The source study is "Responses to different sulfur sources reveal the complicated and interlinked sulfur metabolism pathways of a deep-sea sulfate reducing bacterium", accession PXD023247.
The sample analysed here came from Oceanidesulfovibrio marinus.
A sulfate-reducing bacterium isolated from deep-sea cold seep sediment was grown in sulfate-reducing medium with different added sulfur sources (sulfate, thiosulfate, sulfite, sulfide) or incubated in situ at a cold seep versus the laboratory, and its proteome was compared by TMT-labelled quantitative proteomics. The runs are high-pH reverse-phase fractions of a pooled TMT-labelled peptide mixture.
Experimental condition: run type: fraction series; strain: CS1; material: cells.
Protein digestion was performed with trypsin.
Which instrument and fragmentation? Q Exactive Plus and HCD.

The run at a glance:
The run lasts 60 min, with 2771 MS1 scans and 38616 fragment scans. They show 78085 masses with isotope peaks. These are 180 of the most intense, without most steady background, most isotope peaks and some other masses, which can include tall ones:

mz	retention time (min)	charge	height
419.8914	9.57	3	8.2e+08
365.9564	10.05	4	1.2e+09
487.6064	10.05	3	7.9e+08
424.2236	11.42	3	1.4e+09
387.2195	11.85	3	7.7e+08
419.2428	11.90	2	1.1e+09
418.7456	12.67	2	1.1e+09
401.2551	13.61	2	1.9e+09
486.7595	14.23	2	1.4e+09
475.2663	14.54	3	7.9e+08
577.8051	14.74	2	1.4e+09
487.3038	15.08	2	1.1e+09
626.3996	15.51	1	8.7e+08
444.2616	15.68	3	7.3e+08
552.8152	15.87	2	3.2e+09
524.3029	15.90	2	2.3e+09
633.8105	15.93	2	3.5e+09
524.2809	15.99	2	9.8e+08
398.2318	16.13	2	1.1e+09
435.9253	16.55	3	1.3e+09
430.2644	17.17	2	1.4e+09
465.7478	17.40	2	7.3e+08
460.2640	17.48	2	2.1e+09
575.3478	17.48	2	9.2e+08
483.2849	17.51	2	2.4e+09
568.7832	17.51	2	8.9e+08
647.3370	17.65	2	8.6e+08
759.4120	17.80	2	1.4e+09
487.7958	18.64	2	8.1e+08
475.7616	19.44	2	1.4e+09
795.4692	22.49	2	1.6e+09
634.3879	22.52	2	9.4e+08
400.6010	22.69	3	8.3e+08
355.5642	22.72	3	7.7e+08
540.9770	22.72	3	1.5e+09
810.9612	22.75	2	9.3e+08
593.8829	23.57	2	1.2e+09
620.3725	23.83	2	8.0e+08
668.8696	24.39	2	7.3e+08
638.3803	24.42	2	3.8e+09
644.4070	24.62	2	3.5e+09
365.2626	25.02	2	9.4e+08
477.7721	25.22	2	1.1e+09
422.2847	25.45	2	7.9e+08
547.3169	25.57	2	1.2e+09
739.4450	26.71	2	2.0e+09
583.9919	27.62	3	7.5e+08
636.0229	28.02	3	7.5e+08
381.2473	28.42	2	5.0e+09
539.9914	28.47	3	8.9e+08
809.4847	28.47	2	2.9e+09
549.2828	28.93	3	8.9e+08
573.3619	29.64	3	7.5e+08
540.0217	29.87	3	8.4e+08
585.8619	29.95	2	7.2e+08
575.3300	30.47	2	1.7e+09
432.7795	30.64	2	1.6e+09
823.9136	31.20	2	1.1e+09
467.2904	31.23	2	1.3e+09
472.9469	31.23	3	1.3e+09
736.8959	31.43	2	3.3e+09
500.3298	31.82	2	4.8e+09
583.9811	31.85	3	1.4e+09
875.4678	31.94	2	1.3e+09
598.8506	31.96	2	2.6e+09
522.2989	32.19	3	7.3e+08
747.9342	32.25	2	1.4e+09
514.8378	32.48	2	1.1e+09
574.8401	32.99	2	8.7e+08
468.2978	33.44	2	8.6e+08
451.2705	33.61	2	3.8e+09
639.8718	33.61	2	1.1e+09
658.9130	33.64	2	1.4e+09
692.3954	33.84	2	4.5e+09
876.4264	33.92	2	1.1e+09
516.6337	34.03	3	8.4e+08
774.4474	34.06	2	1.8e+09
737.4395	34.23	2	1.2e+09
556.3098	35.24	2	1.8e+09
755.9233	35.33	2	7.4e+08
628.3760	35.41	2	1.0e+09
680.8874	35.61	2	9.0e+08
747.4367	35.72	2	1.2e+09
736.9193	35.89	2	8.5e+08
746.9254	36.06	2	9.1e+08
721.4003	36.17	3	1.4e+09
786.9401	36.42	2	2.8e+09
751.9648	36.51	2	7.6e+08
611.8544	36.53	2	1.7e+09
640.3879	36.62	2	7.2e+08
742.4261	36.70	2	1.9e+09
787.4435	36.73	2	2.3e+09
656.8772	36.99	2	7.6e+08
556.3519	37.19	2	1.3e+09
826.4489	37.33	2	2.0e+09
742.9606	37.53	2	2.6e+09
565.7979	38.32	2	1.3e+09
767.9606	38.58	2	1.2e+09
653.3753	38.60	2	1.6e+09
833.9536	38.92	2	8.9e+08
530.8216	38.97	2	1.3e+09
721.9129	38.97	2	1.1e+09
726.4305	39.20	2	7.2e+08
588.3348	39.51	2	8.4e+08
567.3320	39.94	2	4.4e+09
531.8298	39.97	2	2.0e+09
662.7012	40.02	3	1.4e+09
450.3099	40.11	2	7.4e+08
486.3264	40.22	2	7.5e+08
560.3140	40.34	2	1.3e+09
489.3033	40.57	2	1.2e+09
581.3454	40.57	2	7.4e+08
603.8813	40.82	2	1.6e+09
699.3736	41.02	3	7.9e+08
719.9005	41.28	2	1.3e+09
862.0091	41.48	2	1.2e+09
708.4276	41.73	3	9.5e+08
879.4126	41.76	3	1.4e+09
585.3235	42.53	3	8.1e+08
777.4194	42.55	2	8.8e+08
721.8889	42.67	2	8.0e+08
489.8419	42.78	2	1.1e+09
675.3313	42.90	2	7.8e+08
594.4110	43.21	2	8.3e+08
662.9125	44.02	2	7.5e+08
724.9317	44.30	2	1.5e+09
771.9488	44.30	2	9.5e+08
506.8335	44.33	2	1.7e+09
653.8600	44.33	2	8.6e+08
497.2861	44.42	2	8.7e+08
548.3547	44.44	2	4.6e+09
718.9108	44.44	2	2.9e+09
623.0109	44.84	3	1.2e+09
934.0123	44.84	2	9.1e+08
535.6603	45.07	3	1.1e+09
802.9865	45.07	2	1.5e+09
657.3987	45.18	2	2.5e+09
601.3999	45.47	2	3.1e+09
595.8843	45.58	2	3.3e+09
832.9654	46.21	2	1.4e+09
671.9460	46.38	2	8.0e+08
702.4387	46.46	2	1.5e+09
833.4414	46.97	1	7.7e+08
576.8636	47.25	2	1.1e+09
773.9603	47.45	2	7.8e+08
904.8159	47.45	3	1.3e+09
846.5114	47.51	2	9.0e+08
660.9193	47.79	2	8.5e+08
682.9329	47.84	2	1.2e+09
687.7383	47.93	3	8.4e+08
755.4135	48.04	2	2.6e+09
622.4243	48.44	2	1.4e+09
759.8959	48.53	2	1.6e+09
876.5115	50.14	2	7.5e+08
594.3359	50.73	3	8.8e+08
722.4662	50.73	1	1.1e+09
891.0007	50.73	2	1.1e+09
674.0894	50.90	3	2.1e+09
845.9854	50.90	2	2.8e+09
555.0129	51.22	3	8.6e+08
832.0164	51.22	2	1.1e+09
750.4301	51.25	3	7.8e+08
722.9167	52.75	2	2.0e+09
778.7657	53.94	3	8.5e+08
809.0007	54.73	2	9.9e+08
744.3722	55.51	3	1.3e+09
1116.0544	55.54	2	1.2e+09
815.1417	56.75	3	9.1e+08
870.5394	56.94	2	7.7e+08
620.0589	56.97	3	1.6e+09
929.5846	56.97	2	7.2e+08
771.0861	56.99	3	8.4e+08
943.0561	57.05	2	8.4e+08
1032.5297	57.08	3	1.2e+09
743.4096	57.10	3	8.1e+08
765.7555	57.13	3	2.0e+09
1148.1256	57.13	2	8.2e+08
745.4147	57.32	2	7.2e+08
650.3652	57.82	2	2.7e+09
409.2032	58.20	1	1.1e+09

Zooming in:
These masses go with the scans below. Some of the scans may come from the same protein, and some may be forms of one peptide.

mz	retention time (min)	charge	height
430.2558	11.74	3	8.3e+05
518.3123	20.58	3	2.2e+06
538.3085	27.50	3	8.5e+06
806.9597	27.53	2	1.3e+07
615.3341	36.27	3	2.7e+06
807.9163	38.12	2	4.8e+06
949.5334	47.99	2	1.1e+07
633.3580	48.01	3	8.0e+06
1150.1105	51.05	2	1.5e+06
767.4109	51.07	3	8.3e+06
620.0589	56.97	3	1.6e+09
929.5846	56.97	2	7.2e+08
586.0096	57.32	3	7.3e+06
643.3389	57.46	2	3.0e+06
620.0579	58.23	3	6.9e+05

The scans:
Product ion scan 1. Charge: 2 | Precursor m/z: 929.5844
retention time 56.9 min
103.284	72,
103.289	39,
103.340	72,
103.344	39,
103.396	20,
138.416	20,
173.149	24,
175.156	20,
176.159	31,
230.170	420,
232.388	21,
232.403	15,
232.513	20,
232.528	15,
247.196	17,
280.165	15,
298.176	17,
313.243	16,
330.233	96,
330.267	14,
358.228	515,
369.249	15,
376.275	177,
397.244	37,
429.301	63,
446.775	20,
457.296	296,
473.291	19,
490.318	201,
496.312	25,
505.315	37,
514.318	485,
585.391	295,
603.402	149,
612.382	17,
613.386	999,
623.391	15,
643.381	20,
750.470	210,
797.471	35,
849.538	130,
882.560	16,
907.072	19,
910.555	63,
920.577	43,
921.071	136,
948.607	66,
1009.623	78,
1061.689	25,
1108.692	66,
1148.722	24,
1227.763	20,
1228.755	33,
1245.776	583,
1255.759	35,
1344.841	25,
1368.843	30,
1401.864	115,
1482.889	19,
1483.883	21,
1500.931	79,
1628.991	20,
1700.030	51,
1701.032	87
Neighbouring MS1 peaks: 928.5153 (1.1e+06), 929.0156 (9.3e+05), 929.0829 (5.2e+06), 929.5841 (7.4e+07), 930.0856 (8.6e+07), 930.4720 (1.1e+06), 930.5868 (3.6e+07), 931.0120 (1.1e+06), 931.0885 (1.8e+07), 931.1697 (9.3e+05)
Potential peptides: {"(+229.16)-QVGVPSLVVFLNK(+229.16)": 0.99}
Source protein: Elongation factor Tu (tuf, A0ABX6NCX7)
Ion assignments: 613.386 [b4], 1245.776 [y9], 358.228 [b1], 514.318 [b3], 230.170 [intact tag], 457.296 [b2], 585.391 [y3-H2O], 750.470 [y4], 490.318 [y2], 376.275 [y1], 603.402 [y3], 921.071 [p-NH3²⁺], 849.538 [y5], 1401.864 [y11], 330.233 [a1], 1500.931 [y12], 1009.623 [b8], 1108.692 [b9], 948.607 [y6], 910.555 [b7], 429.301 [a2], 920.577 [p-H2O²⁺], 397.244 [VPSL internal], 797.471 [b6], 1255.759 [b10], 1228.755 [y9-NH3], 1368.843 [b11], 1344.841 [y10], 1061.689 [y7], 496.312 [b3-H2O], 1148.722 [y8], 1483.883 [b12 M+1], 1227.763 [y9-H2O], 643.381 [PSLVVF internal], 473.291 [y2-NH3], 1482.889 [b12], 298.176 [PSL internal], 882.560 [a7], 280.165 [PSL-H2O internal], 623.391 [y9²⁺]

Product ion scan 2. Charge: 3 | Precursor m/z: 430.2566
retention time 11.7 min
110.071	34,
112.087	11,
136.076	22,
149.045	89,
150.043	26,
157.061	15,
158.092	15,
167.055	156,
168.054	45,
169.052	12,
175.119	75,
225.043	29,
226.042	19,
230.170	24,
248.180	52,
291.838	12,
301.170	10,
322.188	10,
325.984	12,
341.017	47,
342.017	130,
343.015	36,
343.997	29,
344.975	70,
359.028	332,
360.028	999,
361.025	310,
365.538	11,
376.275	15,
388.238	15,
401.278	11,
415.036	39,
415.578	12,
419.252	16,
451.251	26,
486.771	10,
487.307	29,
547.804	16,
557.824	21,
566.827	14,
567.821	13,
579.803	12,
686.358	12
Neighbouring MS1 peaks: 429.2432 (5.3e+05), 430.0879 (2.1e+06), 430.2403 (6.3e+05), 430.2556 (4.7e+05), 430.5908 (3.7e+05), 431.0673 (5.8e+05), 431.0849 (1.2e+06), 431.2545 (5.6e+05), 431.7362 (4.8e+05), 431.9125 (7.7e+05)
Potential peptides: {"(+229.16)-GTVVTGRVDR": 0.50}
Source protein: Elongation factor Tu (tuf, A0ABX6NCX7), if the peptide is right
Ion assignments: 175.119 [y1], 487.307 [b3], 230.170 [intact tag], 557.824 [b9²⁺], 158.092 [y1-NH3], 388.238 [b2], 686.358 [y6-NH3], 112.087 [imm(R-NH3)]

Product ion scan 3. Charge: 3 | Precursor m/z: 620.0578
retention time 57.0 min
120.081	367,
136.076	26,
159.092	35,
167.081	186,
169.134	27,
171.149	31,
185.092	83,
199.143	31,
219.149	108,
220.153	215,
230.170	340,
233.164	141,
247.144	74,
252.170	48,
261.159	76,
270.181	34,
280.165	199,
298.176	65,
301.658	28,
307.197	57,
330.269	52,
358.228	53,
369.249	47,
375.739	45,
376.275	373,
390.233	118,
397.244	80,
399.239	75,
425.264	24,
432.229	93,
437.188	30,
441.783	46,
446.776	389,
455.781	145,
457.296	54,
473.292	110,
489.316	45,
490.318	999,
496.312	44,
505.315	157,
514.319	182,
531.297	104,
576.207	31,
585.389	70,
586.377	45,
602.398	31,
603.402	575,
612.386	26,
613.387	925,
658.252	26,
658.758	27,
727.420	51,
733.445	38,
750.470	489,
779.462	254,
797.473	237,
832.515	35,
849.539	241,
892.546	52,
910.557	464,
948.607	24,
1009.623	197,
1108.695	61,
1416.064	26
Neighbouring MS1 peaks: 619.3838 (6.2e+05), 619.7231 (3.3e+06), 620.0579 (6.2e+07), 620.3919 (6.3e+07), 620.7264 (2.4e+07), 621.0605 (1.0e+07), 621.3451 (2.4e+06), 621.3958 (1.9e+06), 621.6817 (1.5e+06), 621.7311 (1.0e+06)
The same neutral mass as scan 1, at another charge and at about the same time. The peaks in common include scan 1's b8, b9, y1, y2, y3, y4, y5 and y6.
Potential peptides: {"(+229.16)-QVGVPSLVVFLNK(+229.16)": 0.99}
Source protein: Elongation factor Tu (tuf, A0ABX6NCX7)
Ion assignments: 490.318 [y2], 613.387 [b4], 603.402 [y3], 750.470 [y4], 910.557 [b7], 376.275 [y1], 120.081 [imm(F)], 230.170 [intact tag], 779.462 [b6-H2O], 849.539 [y5], 797.473 [b6], 280.165 [PSL-H2O internal], 1009.623 [b8], 167.081 [PS-H2O internal], 514.319 [b3], 233.164 [FL-CO internal], 473.292 [y2-NH3], 219.149 [VF-CO internal], 185.092 [PS internal], 397.244 [VPSL internal], 261.159 [FL internal], 247.144 [VF internal], 585.389 [y3-H2O], 298.176 [PSL internal], 1108.695 [b9], 457.296 [b2], 358.228 [b1], 892.546 [b7-H2O], 375.739 [y4²⁺], 586.377 [y3-NH3], 496.312 [b3-H2O], 733.445 [y4-NH3], 832.515 [y5-NH3], 171.149 [VV-CO internal], 199.143 [VV internal], 948.607 [y6]

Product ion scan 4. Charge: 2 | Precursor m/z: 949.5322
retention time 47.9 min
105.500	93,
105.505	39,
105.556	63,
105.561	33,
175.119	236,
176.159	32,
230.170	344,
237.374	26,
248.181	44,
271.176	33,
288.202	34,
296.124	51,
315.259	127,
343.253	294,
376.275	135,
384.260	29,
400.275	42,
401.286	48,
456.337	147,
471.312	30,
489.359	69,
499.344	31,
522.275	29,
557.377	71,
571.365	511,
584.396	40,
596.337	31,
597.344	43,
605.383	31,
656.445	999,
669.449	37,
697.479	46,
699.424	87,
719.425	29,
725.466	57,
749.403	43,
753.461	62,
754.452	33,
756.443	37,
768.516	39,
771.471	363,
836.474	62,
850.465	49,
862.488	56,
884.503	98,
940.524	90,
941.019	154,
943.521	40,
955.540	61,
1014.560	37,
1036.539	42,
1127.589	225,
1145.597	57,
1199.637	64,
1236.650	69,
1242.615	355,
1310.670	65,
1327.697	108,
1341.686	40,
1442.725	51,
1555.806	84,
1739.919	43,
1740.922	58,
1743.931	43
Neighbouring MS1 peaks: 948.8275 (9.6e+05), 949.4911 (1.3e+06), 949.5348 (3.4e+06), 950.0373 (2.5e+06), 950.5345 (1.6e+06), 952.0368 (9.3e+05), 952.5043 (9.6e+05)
Potential peptides: {"(+229.16)-ILDQGQAGDN(+0.98)VGVLLR": 0.99}
Source protein: Elongation factor Tu (tuf, A0ABX6NCX7)
Ion assignments: 656.445 [y6], 571.365 [b3], 771.471 [y7], 1242.615 [b10], 230.170 [intact tag], 343.253 [b1], 175.119 [y1], 1127.589 [b9], 941.019 [p-NH3²⁺], 456.337 [b2], 315.259 [a1], 1327.697 [y13], 884.503 [b6], 940.524 [p-H2O²⁺], 699.424 [b4], 1555.806 [y15], 557.377 [y5], 1310.670 [y13-NH3], 1199.637 [y12], 955.540 [b7], 1442.725 [y14], 401.286 [y3], 1341.686 [b11], 943.521 [y9], 756.443 [b5], 1014.560 [y10], 288.202 [y2], 271.176 [y2-NH3], 754.452 [y7-NH3], 384.260 [y3-NH3]

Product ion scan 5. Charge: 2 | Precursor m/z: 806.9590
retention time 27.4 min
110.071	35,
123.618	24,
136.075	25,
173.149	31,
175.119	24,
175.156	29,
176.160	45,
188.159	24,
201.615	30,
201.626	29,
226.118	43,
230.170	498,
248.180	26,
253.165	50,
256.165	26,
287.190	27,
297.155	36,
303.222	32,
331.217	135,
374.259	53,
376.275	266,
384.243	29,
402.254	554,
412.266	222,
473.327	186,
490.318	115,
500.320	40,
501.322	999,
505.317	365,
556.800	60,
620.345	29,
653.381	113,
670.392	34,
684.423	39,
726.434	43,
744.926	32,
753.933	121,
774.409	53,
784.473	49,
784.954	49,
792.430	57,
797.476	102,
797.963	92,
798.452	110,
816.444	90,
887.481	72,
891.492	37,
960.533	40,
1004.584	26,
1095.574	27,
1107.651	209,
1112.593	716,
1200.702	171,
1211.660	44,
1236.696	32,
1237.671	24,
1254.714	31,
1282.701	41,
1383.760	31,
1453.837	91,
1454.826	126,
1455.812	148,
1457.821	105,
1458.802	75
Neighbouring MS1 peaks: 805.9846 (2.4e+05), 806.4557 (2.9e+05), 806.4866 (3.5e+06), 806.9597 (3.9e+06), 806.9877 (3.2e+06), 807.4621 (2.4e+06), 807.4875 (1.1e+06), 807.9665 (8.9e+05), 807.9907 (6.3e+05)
Potential peptides: {"(+229.16)-TAVPQAYYNK(+229.16)": 0.99}
Source protein: Tryptophan synthase beta chain (trpB, A0ABX6NIE9)
Ion assignments: 501.322 [b3], 1112.593 [y7], 402.254 [b2], 230.170 [intact tag], 376.275 [y1], 473.327 [a3], 331.217 [b1], 490.318 [y2], 653.381 [y3], 797.476 [b6], 816.444 [y4], 887.481 [y5], 556.800 [y7²⁺], 374.259 [a2], 1211.660 [y8], 226.118 [PQ internal], 726.434 [b5], 1282.701 [y9], 960.533 [b7], 297.155 [PQA internal], 303.222 [a1], 384.243 [b2-H2O], 1095.574 [y7-NH3], 136.075 [imm(Y)]

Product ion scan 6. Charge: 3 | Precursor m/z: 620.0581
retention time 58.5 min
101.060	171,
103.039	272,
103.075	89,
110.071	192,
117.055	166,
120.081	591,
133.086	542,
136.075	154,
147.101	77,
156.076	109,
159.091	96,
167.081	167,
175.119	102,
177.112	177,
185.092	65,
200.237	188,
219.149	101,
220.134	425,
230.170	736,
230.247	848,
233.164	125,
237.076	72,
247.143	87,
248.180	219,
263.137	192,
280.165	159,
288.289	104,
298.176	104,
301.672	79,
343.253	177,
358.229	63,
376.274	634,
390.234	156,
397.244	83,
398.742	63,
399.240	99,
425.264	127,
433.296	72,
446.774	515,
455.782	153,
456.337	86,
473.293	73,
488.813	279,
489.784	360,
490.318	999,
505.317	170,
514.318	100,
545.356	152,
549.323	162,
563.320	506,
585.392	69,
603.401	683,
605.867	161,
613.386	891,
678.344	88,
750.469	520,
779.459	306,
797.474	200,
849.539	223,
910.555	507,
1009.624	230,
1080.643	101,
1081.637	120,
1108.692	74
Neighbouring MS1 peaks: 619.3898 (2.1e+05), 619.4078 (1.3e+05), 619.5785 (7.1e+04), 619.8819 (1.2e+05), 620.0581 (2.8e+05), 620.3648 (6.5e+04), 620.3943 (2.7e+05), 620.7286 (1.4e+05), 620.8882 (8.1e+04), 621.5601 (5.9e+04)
Same precursor as scan 3. Recurring here: scan 3's b7, b8, b9, y1, y2, y3, y4 and y5.
Potential peptides: {"(+229.16)-QVGVPSLVVFLNK(+229.16)": 0.99}
Source protein: Elongation factor Tu (tuf, A0ABX6NCX7)
Ion assignments: 490.318 [y2], 613.386 [b4], 230.170 [intact tag], 603.401 [y3], 376.274 [y1], 120.081 [imm(F)], 750.469 [y4], 910.555 [b7], 779.459 [b6-H2O], 1009.624 [b8], 849.539 [y5], 797.474 [b6], 280.165 [PSL-H2O internal], 298.176 [PSL internal], 514.318 [b3], 397.244 [VPSL internal], 1108.692 [b9], 473.293 [y2-NH3], 585.392 [y3-H2O], 358.229 [b1]

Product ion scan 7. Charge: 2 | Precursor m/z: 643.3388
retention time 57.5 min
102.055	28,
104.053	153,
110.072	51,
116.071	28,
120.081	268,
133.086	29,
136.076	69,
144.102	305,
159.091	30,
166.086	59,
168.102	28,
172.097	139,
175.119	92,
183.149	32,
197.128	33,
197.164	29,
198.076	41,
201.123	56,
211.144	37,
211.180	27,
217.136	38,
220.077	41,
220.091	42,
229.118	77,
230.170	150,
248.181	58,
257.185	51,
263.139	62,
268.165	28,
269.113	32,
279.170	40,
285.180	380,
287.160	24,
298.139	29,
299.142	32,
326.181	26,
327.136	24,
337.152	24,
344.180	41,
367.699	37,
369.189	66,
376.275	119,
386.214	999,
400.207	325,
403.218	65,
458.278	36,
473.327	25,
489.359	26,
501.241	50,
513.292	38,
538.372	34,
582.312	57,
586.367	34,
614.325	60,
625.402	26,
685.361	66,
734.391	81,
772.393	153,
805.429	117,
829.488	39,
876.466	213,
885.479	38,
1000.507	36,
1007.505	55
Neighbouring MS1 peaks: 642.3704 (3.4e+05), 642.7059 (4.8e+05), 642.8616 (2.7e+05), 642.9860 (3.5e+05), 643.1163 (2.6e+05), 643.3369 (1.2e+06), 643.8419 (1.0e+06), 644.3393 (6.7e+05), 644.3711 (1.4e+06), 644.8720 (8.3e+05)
Potential peptides: {"(+229.16)-EVFEAAMLF": 0.85}
Source protein: Tryptophan synthase beta chain (trpB, A0ABX6NIE9)
Ion assignments: 120.081 [imm(F)], 876.466 [b6], 104.053 [imm(M)], 230.170 [intact tag], 805.429 [b5], 734.391 [b4], 166.086 [y1], 1007.505 [b7], 279.170 [y2], 458.278 [b2], 102.055 [imm(E)]

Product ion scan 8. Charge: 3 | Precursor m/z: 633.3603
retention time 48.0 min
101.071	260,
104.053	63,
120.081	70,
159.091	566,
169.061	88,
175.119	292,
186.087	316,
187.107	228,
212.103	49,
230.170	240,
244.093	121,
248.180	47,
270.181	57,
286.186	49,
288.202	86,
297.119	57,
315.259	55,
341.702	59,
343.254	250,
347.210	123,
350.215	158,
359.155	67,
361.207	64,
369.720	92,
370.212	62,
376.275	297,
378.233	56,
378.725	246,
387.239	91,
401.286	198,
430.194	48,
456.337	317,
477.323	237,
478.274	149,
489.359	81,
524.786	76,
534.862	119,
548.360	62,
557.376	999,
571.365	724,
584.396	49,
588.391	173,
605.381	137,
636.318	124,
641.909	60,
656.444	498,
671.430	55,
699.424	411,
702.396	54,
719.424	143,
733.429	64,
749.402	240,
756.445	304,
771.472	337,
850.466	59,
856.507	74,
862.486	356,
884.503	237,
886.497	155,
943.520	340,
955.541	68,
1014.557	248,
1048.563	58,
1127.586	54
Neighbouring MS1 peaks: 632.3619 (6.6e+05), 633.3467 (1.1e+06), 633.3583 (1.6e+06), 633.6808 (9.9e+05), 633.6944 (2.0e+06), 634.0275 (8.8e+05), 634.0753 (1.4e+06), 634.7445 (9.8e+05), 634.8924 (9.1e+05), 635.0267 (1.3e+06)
Same neutral mass as scan 4, at another charge and at about the same time. The peaks in common include scan 4's y1, y2, y3, y5, y6, y7, y9 and y10.
Potential peptides: {"(+229.16)-ILDQGQAGDN(+0.98)VGVLLR": 0.99}
Source protein: Elongation factor Tu (tuf, A0ABX6NCX7)
Ion assignments: 557.376 [y5], 571.365 [b3], 656.444 [y6], 699.424 [b4], 943.520 [y9], 771.472 [y7], 456.337 [b2], 186.087 [QG internal], 756.445 [b5], 175.119 [y1], 101.071 [imm(Q)], 343.254 [b1], 1014.557 [y10], 230.170 [intact tag], 884.503 [b6], 401.286 [y3], 886.497 [y8], 244.093 [DQ internal], 288.202 [y2], 856.507 [a6], 955.541 [b7], 270.181 [GVL internal], 315.259 [a1], 671.430 [a4], 1127.586 [b9]

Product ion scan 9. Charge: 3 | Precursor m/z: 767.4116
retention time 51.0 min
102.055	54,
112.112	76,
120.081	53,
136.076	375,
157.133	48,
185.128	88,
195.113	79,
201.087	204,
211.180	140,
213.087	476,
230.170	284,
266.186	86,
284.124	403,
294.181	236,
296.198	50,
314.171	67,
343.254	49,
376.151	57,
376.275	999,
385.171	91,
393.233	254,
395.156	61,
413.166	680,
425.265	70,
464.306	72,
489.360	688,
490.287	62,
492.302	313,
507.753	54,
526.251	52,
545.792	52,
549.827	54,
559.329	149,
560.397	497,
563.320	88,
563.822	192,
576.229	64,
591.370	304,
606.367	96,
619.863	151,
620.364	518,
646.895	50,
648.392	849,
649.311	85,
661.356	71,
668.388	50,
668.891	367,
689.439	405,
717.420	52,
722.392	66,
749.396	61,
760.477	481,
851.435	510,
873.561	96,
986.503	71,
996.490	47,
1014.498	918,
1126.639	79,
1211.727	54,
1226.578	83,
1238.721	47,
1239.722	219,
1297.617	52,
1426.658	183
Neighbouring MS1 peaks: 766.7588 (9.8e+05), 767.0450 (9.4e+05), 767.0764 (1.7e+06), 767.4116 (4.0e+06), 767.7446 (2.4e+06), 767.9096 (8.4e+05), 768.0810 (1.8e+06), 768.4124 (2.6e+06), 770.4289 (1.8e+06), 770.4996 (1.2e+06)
Potential peptides: {"(+229.16)-LTDYEYPDAEIAEALK(+229.16) picked at isotope +1": 0.99}
Source protein: Tryptophan synthase beta chain (trpB, A0ABX6NIE9)
Ion assignments: 376.275 [y1], 1014.498 [b6], 489.360 [y2], 413.166 [PDAE internal], 851.435 [b5], 560.397 [y3], 760.477 [y5], 213.087 [PD internal], 689.439 [y4], 284.124 [PDA internal], 136.076 [imm(Y)], 230.170 [intact tag], 201.087 [AE internal], 1426.658 [b10], 559.329 [b3], 873.561 [y6], 185.128 [IA internal], 1226.578 [b8], 986.503 [a6], 314.171 [AEI internal], 722.392 [b4], 376.151 [YPD internal], 102.055 [imm(E)], 526.251 [PDAEI internal], 1297.617 [b9], 343.254 [b1], 157.133 [IA-CO internal], 996.490 [b6-H2O]

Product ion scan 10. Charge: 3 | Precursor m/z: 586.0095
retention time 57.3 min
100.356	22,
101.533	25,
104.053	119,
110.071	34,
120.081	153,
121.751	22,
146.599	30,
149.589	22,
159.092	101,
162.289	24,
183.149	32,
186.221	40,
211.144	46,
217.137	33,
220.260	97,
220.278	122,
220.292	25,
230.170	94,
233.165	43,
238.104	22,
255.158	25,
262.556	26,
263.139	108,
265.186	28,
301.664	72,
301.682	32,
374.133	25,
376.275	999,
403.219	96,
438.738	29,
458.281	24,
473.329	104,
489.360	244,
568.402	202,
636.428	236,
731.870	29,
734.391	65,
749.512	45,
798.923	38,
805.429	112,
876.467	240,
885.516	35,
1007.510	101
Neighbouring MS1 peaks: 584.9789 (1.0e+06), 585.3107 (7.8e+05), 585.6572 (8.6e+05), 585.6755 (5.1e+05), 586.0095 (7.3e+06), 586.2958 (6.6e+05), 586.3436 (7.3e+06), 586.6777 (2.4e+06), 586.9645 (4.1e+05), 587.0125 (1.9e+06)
Against scan 7, the neutral mass is about 470.34 Da heavier. Recurring here: that scan's b2, b4, b5, b6 and b7. Shifted by that mass: scan 7's y1 to 636.428 (y3 here), y2 to 749.512 (y4 here).
Potential peptides: {"(+229.16)-EVFEAAMLFLK(+229.16)": 0.99}
Source protein: Tryptophan synthase beta chain (trpB, A0ABX6NIE9)
Ion assignments: 376.275 [y1], 489.360 [y2], 876.467 [b6], 636.428 [y3], 120.081 [imm(F)], 104.053 [imm(M)], 805.429 [b5], 1007.510 [b7], 230.170 [intact tag], 734.391 [b4], 749.512 [y4], 458.281 [b2]

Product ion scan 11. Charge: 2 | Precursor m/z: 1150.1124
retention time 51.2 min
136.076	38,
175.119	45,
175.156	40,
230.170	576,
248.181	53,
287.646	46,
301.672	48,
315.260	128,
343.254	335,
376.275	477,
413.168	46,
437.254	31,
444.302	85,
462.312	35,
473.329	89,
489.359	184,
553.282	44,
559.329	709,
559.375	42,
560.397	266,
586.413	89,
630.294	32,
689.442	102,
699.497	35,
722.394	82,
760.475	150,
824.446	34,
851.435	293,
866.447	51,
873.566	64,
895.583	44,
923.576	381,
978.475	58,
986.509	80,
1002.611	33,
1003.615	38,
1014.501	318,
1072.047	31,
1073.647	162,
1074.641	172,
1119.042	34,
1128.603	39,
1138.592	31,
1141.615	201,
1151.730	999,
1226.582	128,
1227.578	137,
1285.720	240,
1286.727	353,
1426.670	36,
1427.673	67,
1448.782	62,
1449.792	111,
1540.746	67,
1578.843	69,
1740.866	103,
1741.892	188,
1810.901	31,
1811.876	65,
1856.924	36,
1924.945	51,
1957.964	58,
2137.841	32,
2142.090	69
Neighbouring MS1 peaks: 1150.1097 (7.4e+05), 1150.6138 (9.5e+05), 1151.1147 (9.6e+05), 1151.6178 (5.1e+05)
Potential peptides: {"(+229.16)-LTDYEYPDAEIAEALK(+229.16)": 0.99}
Source protein: Tryptophan synthase beta chain (trpB, A0ABX6NIE9)
Ion assignments: 559.329 [b3], 230.170 [intact tag], 376.275 [y1], 1286.727 [y10 M+1], 343.254 [b1], 1014.501 [b6], 851.435 [b5], 560.397 [y3], 1285.720 [y10], 489.359 [y2], 1074.641 [y8 M+1], 1073.647 [y8], 760.475 [y5], 1227.578 [b8 M+1], 315.260 [a1], 1226.582 [b8], 689.442 [y4], 444.302 [b2], 722.394 [b4], 986.509 [a6], 873.566 [y6], 1448.782 [y11], 413.168 [PDAE internal], 1003.615 [y7 M+1], 136.076 [imm(Y)], 1426.670 [b10], 1002.611 [y7]

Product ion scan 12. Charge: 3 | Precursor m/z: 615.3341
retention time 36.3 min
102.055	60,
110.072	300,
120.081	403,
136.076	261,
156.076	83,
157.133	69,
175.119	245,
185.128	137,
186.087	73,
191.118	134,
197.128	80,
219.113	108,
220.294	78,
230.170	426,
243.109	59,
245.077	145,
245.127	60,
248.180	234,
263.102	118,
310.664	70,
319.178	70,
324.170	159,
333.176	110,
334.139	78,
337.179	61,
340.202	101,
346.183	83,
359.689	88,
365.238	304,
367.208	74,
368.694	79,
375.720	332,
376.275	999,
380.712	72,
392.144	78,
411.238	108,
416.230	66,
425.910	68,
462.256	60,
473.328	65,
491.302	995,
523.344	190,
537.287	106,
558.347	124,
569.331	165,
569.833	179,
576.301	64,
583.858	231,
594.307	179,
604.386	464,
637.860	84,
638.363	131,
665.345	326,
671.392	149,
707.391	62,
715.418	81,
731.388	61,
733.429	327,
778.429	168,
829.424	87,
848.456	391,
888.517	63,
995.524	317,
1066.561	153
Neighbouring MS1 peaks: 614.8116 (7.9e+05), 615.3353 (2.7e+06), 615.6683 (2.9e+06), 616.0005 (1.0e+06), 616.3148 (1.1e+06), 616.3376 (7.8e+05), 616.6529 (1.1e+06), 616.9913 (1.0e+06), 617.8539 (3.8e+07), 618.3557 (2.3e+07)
Potential peptides: {"(+229.16)-AGGSYIAFDEIDK(+229.16)": 0.99}
Source protein: Elongation factor Tu (tuf, A0ABX6NCX7)
Ion assignments: 376.275 [y1], 491.302 [y2], 604.386 [y3], 230.170 [intact tag], 120.081 [imm(F)], 848.456 [y5], 733.429 [y4], 665.345 [b5], 995.524 [y6], 136.076 [imm(Y)], 778.429 [b6], 1066.561 [y7], 245.077 [DE internal], 185.128 [IA internal], 191.118 [AF-CO internal], 263.102 [FD internal], 219.113 [AF internal], 715.418 [y4-H2O], 334.139 [AFD internal], 392.144 [FDE internal], 157.133 [IA-CO internal], 102.055 [imm(E)]

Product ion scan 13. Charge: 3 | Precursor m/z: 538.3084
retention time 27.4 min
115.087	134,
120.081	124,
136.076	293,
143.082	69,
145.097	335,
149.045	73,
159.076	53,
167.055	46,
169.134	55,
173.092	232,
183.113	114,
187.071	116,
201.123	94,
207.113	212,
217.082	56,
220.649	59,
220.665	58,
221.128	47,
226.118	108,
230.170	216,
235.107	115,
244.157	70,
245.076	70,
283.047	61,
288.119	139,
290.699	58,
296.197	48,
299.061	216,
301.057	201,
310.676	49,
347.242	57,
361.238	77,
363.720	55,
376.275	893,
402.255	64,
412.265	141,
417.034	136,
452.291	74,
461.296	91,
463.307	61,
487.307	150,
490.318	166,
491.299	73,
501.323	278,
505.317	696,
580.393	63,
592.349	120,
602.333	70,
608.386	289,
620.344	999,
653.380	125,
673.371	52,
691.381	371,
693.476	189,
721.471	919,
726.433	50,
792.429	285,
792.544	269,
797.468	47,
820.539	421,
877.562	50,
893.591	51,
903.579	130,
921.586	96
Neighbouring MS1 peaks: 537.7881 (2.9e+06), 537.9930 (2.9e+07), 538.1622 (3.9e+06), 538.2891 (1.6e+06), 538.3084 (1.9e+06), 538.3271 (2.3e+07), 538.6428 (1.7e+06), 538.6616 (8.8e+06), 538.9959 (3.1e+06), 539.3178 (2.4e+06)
The same neutral mass as scan 5, in a different charge state and at about the same time. The peaks in common include scan 5's b2, b3, b5, b6, y1, y2 and y3.
Potential peptides: {"(+229.16)-TAVPQAYYNK(+229.16)": 0.99}
Source protein: Tryptophan synthase beta chain (trpB, A0ABX6NIE9)
Ion assignments: 376.275 [y1], 136.076 [imm(Y)], 501.323 [b3], 230.170 [intact tag], 490.318 [y2], 653.380 [y3], 402.255 [b2], 726.433 [b5], 797.468 [b6]

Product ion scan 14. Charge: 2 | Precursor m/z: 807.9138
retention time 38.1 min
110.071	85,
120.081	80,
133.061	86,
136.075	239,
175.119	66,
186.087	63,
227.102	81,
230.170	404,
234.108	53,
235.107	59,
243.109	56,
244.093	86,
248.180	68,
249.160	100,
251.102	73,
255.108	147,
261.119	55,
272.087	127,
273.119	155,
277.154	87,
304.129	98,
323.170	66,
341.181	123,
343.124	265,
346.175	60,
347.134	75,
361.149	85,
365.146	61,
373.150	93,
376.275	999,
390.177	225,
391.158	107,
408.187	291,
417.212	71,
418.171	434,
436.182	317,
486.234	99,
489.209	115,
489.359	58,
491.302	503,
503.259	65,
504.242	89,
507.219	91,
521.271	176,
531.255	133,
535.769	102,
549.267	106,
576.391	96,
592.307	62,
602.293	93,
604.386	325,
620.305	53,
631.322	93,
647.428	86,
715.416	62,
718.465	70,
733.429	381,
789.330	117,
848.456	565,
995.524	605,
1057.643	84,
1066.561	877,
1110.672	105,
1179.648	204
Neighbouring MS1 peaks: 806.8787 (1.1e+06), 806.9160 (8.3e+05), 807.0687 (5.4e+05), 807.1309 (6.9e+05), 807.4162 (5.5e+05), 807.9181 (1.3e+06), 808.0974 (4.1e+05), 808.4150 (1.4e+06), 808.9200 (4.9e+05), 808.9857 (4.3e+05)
Against scan 12, this peptide measures about 229.17 Da lighter. Recurring here: that scan's y1, y2, y3, y4, y5, y6 and y7. Moved by the same mass: that scan's b5 to 436.182, b6 to 549.267.
Potential peptides: {"AGGSYIAFDEIDK(+229.16)": 0.99}
Source protein: Elongation factor Tu (tuf, A0ABX6NCX7)
Ion assignments: 376.275 [y1], 1066.561 [y7], 995.524 [y6], 848.456 [y5], 491.302 [y2], 418.171 [b5-H2O], 230.170 [intact tag], 733.429 [y4], 604.386 [y3], 436.182 [b5], 408.187 [a5], 136.075 [imm(Y)], 1179.648 [y8], 521.271 [a6], 273.119 [b4], 255.108 [b4-H2O], 531.255 [b6-H2O], 549.267 [b6], 249.160 [YI-CO internal], 602.293 [b7-H2O], 277.154 [YI internal], 120.081 [imm(F)], 251.102 [SY internal], 186.087 [b3], 715.416 [y4-H2O], 592.307 [a7], 365.146 [GGSY internal], 620.305 [b7]

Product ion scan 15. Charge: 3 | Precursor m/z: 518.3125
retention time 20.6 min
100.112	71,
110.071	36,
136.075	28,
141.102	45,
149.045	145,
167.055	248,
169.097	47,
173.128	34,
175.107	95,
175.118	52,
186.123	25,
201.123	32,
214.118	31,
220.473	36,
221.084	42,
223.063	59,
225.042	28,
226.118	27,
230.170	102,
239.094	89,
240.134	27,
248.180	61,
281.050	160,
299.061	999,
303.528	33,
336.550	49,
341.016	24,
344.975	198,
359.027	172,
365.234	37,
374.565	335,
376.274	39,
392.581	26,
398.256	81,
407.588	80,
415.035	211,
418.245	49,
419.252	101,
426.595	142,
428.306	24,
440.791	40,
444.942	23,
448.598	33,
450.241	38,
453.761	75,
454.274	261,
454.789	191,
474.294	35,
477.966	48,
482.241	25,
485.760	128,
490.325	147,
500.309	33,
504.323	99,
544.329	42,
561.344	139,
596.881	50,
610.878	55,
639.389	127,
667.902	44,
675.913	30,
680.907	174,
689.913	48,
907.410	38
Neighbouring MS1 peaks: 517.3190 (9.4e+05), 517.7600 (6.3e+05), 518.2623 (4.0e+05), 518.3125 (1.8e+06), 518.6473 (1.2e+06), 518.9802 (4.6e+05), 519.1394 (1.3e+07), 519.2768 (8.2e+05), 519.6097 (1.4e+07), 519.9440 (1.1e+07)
Potential peptides: {"(+229.16)-SK(+229.16)PHVNVGTVG": 0.99}
Source protein: Elongation factor Tu (tuf, A0ABX6NCX7)
Ion assignments: 454.789 [b4²⁺], 680.907 [b9-H2O²⁺], 561.344 [b6²⁺], 639.389 [b8²⁺], 230.170 [intact tag], 504.323 [b5²⁺], 175.107 [y2], 610.878 [b7²⁺], 689.913 [b9²⁺], 110.071 [imm(H)]

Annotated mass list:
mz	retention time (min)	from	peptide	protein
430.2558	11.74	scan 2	(+229.16)-GTVVTGRVDR (only a guess)	tuf, if the peptide is right
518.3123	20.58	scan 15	(+229.16)-SK(+229.16)PHVNVGTVG	tuf
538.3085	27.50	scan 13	(+229.16)-TAVPQAYYNK(+229.16)	trpB
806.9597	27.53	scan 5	(+229.16)-TAVPQAYYNK(+229.16)	trpB
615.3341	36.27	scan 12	(+229.16)-AGGSYIAFDEIDK(+229.16)	tuf
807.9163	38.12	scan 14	AGGSYIAFDEIDK(+229.16)	tuf
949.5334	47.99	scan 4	(+229.16)-ILDQGQAGDN(+0.98)VGVLLR	tuf
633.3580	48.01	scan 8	(+229.16)-ILDQGQAGDN(+0.98)VGVLLR	tuf
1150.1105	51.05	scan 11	(+229.16)-LTDYEYPDAEIAEALK(+229.16)	trpB
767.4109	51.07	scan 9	(+229.16)-LTDYEYPDAEIAEALK(+229.16) picked at isotope +1	trpB
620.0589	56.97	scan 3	(+229.16)-QVGVPSLVVFLNK(+229.16)	tuf
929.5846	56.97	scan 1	(+229.16)-QVGVPSLVVFLNK(+229.16)	tuf
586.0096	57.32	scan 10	(+229.16)-EVFEAAMLFLK(+229.16)	trpB
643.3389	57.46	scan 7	(+229.16)-EVFEAAMLF	trpB
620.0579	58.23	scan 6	(+229.16)-QVGVPSLVVFLNK(+229.16)	tuf

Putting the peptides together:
- Scans 1, 3, 4, 6, 8, 12, 14 and 15: 4 peptides of Elongation factor Tu (tuf, A0ABX6NCX7). These scans cover residues 9-19, 40-52, 125-137 and 268-283 of its 397 residues. Scan 2 may belong here too.
- Scans 5, 7, 9, 10, 11 and 13: 4 peptides of Tryptophan synthase beta chain (trpB, A0ABX6NIE9). These scans cover residues 114-123, 363-373 and 426-441 of its 446 residues.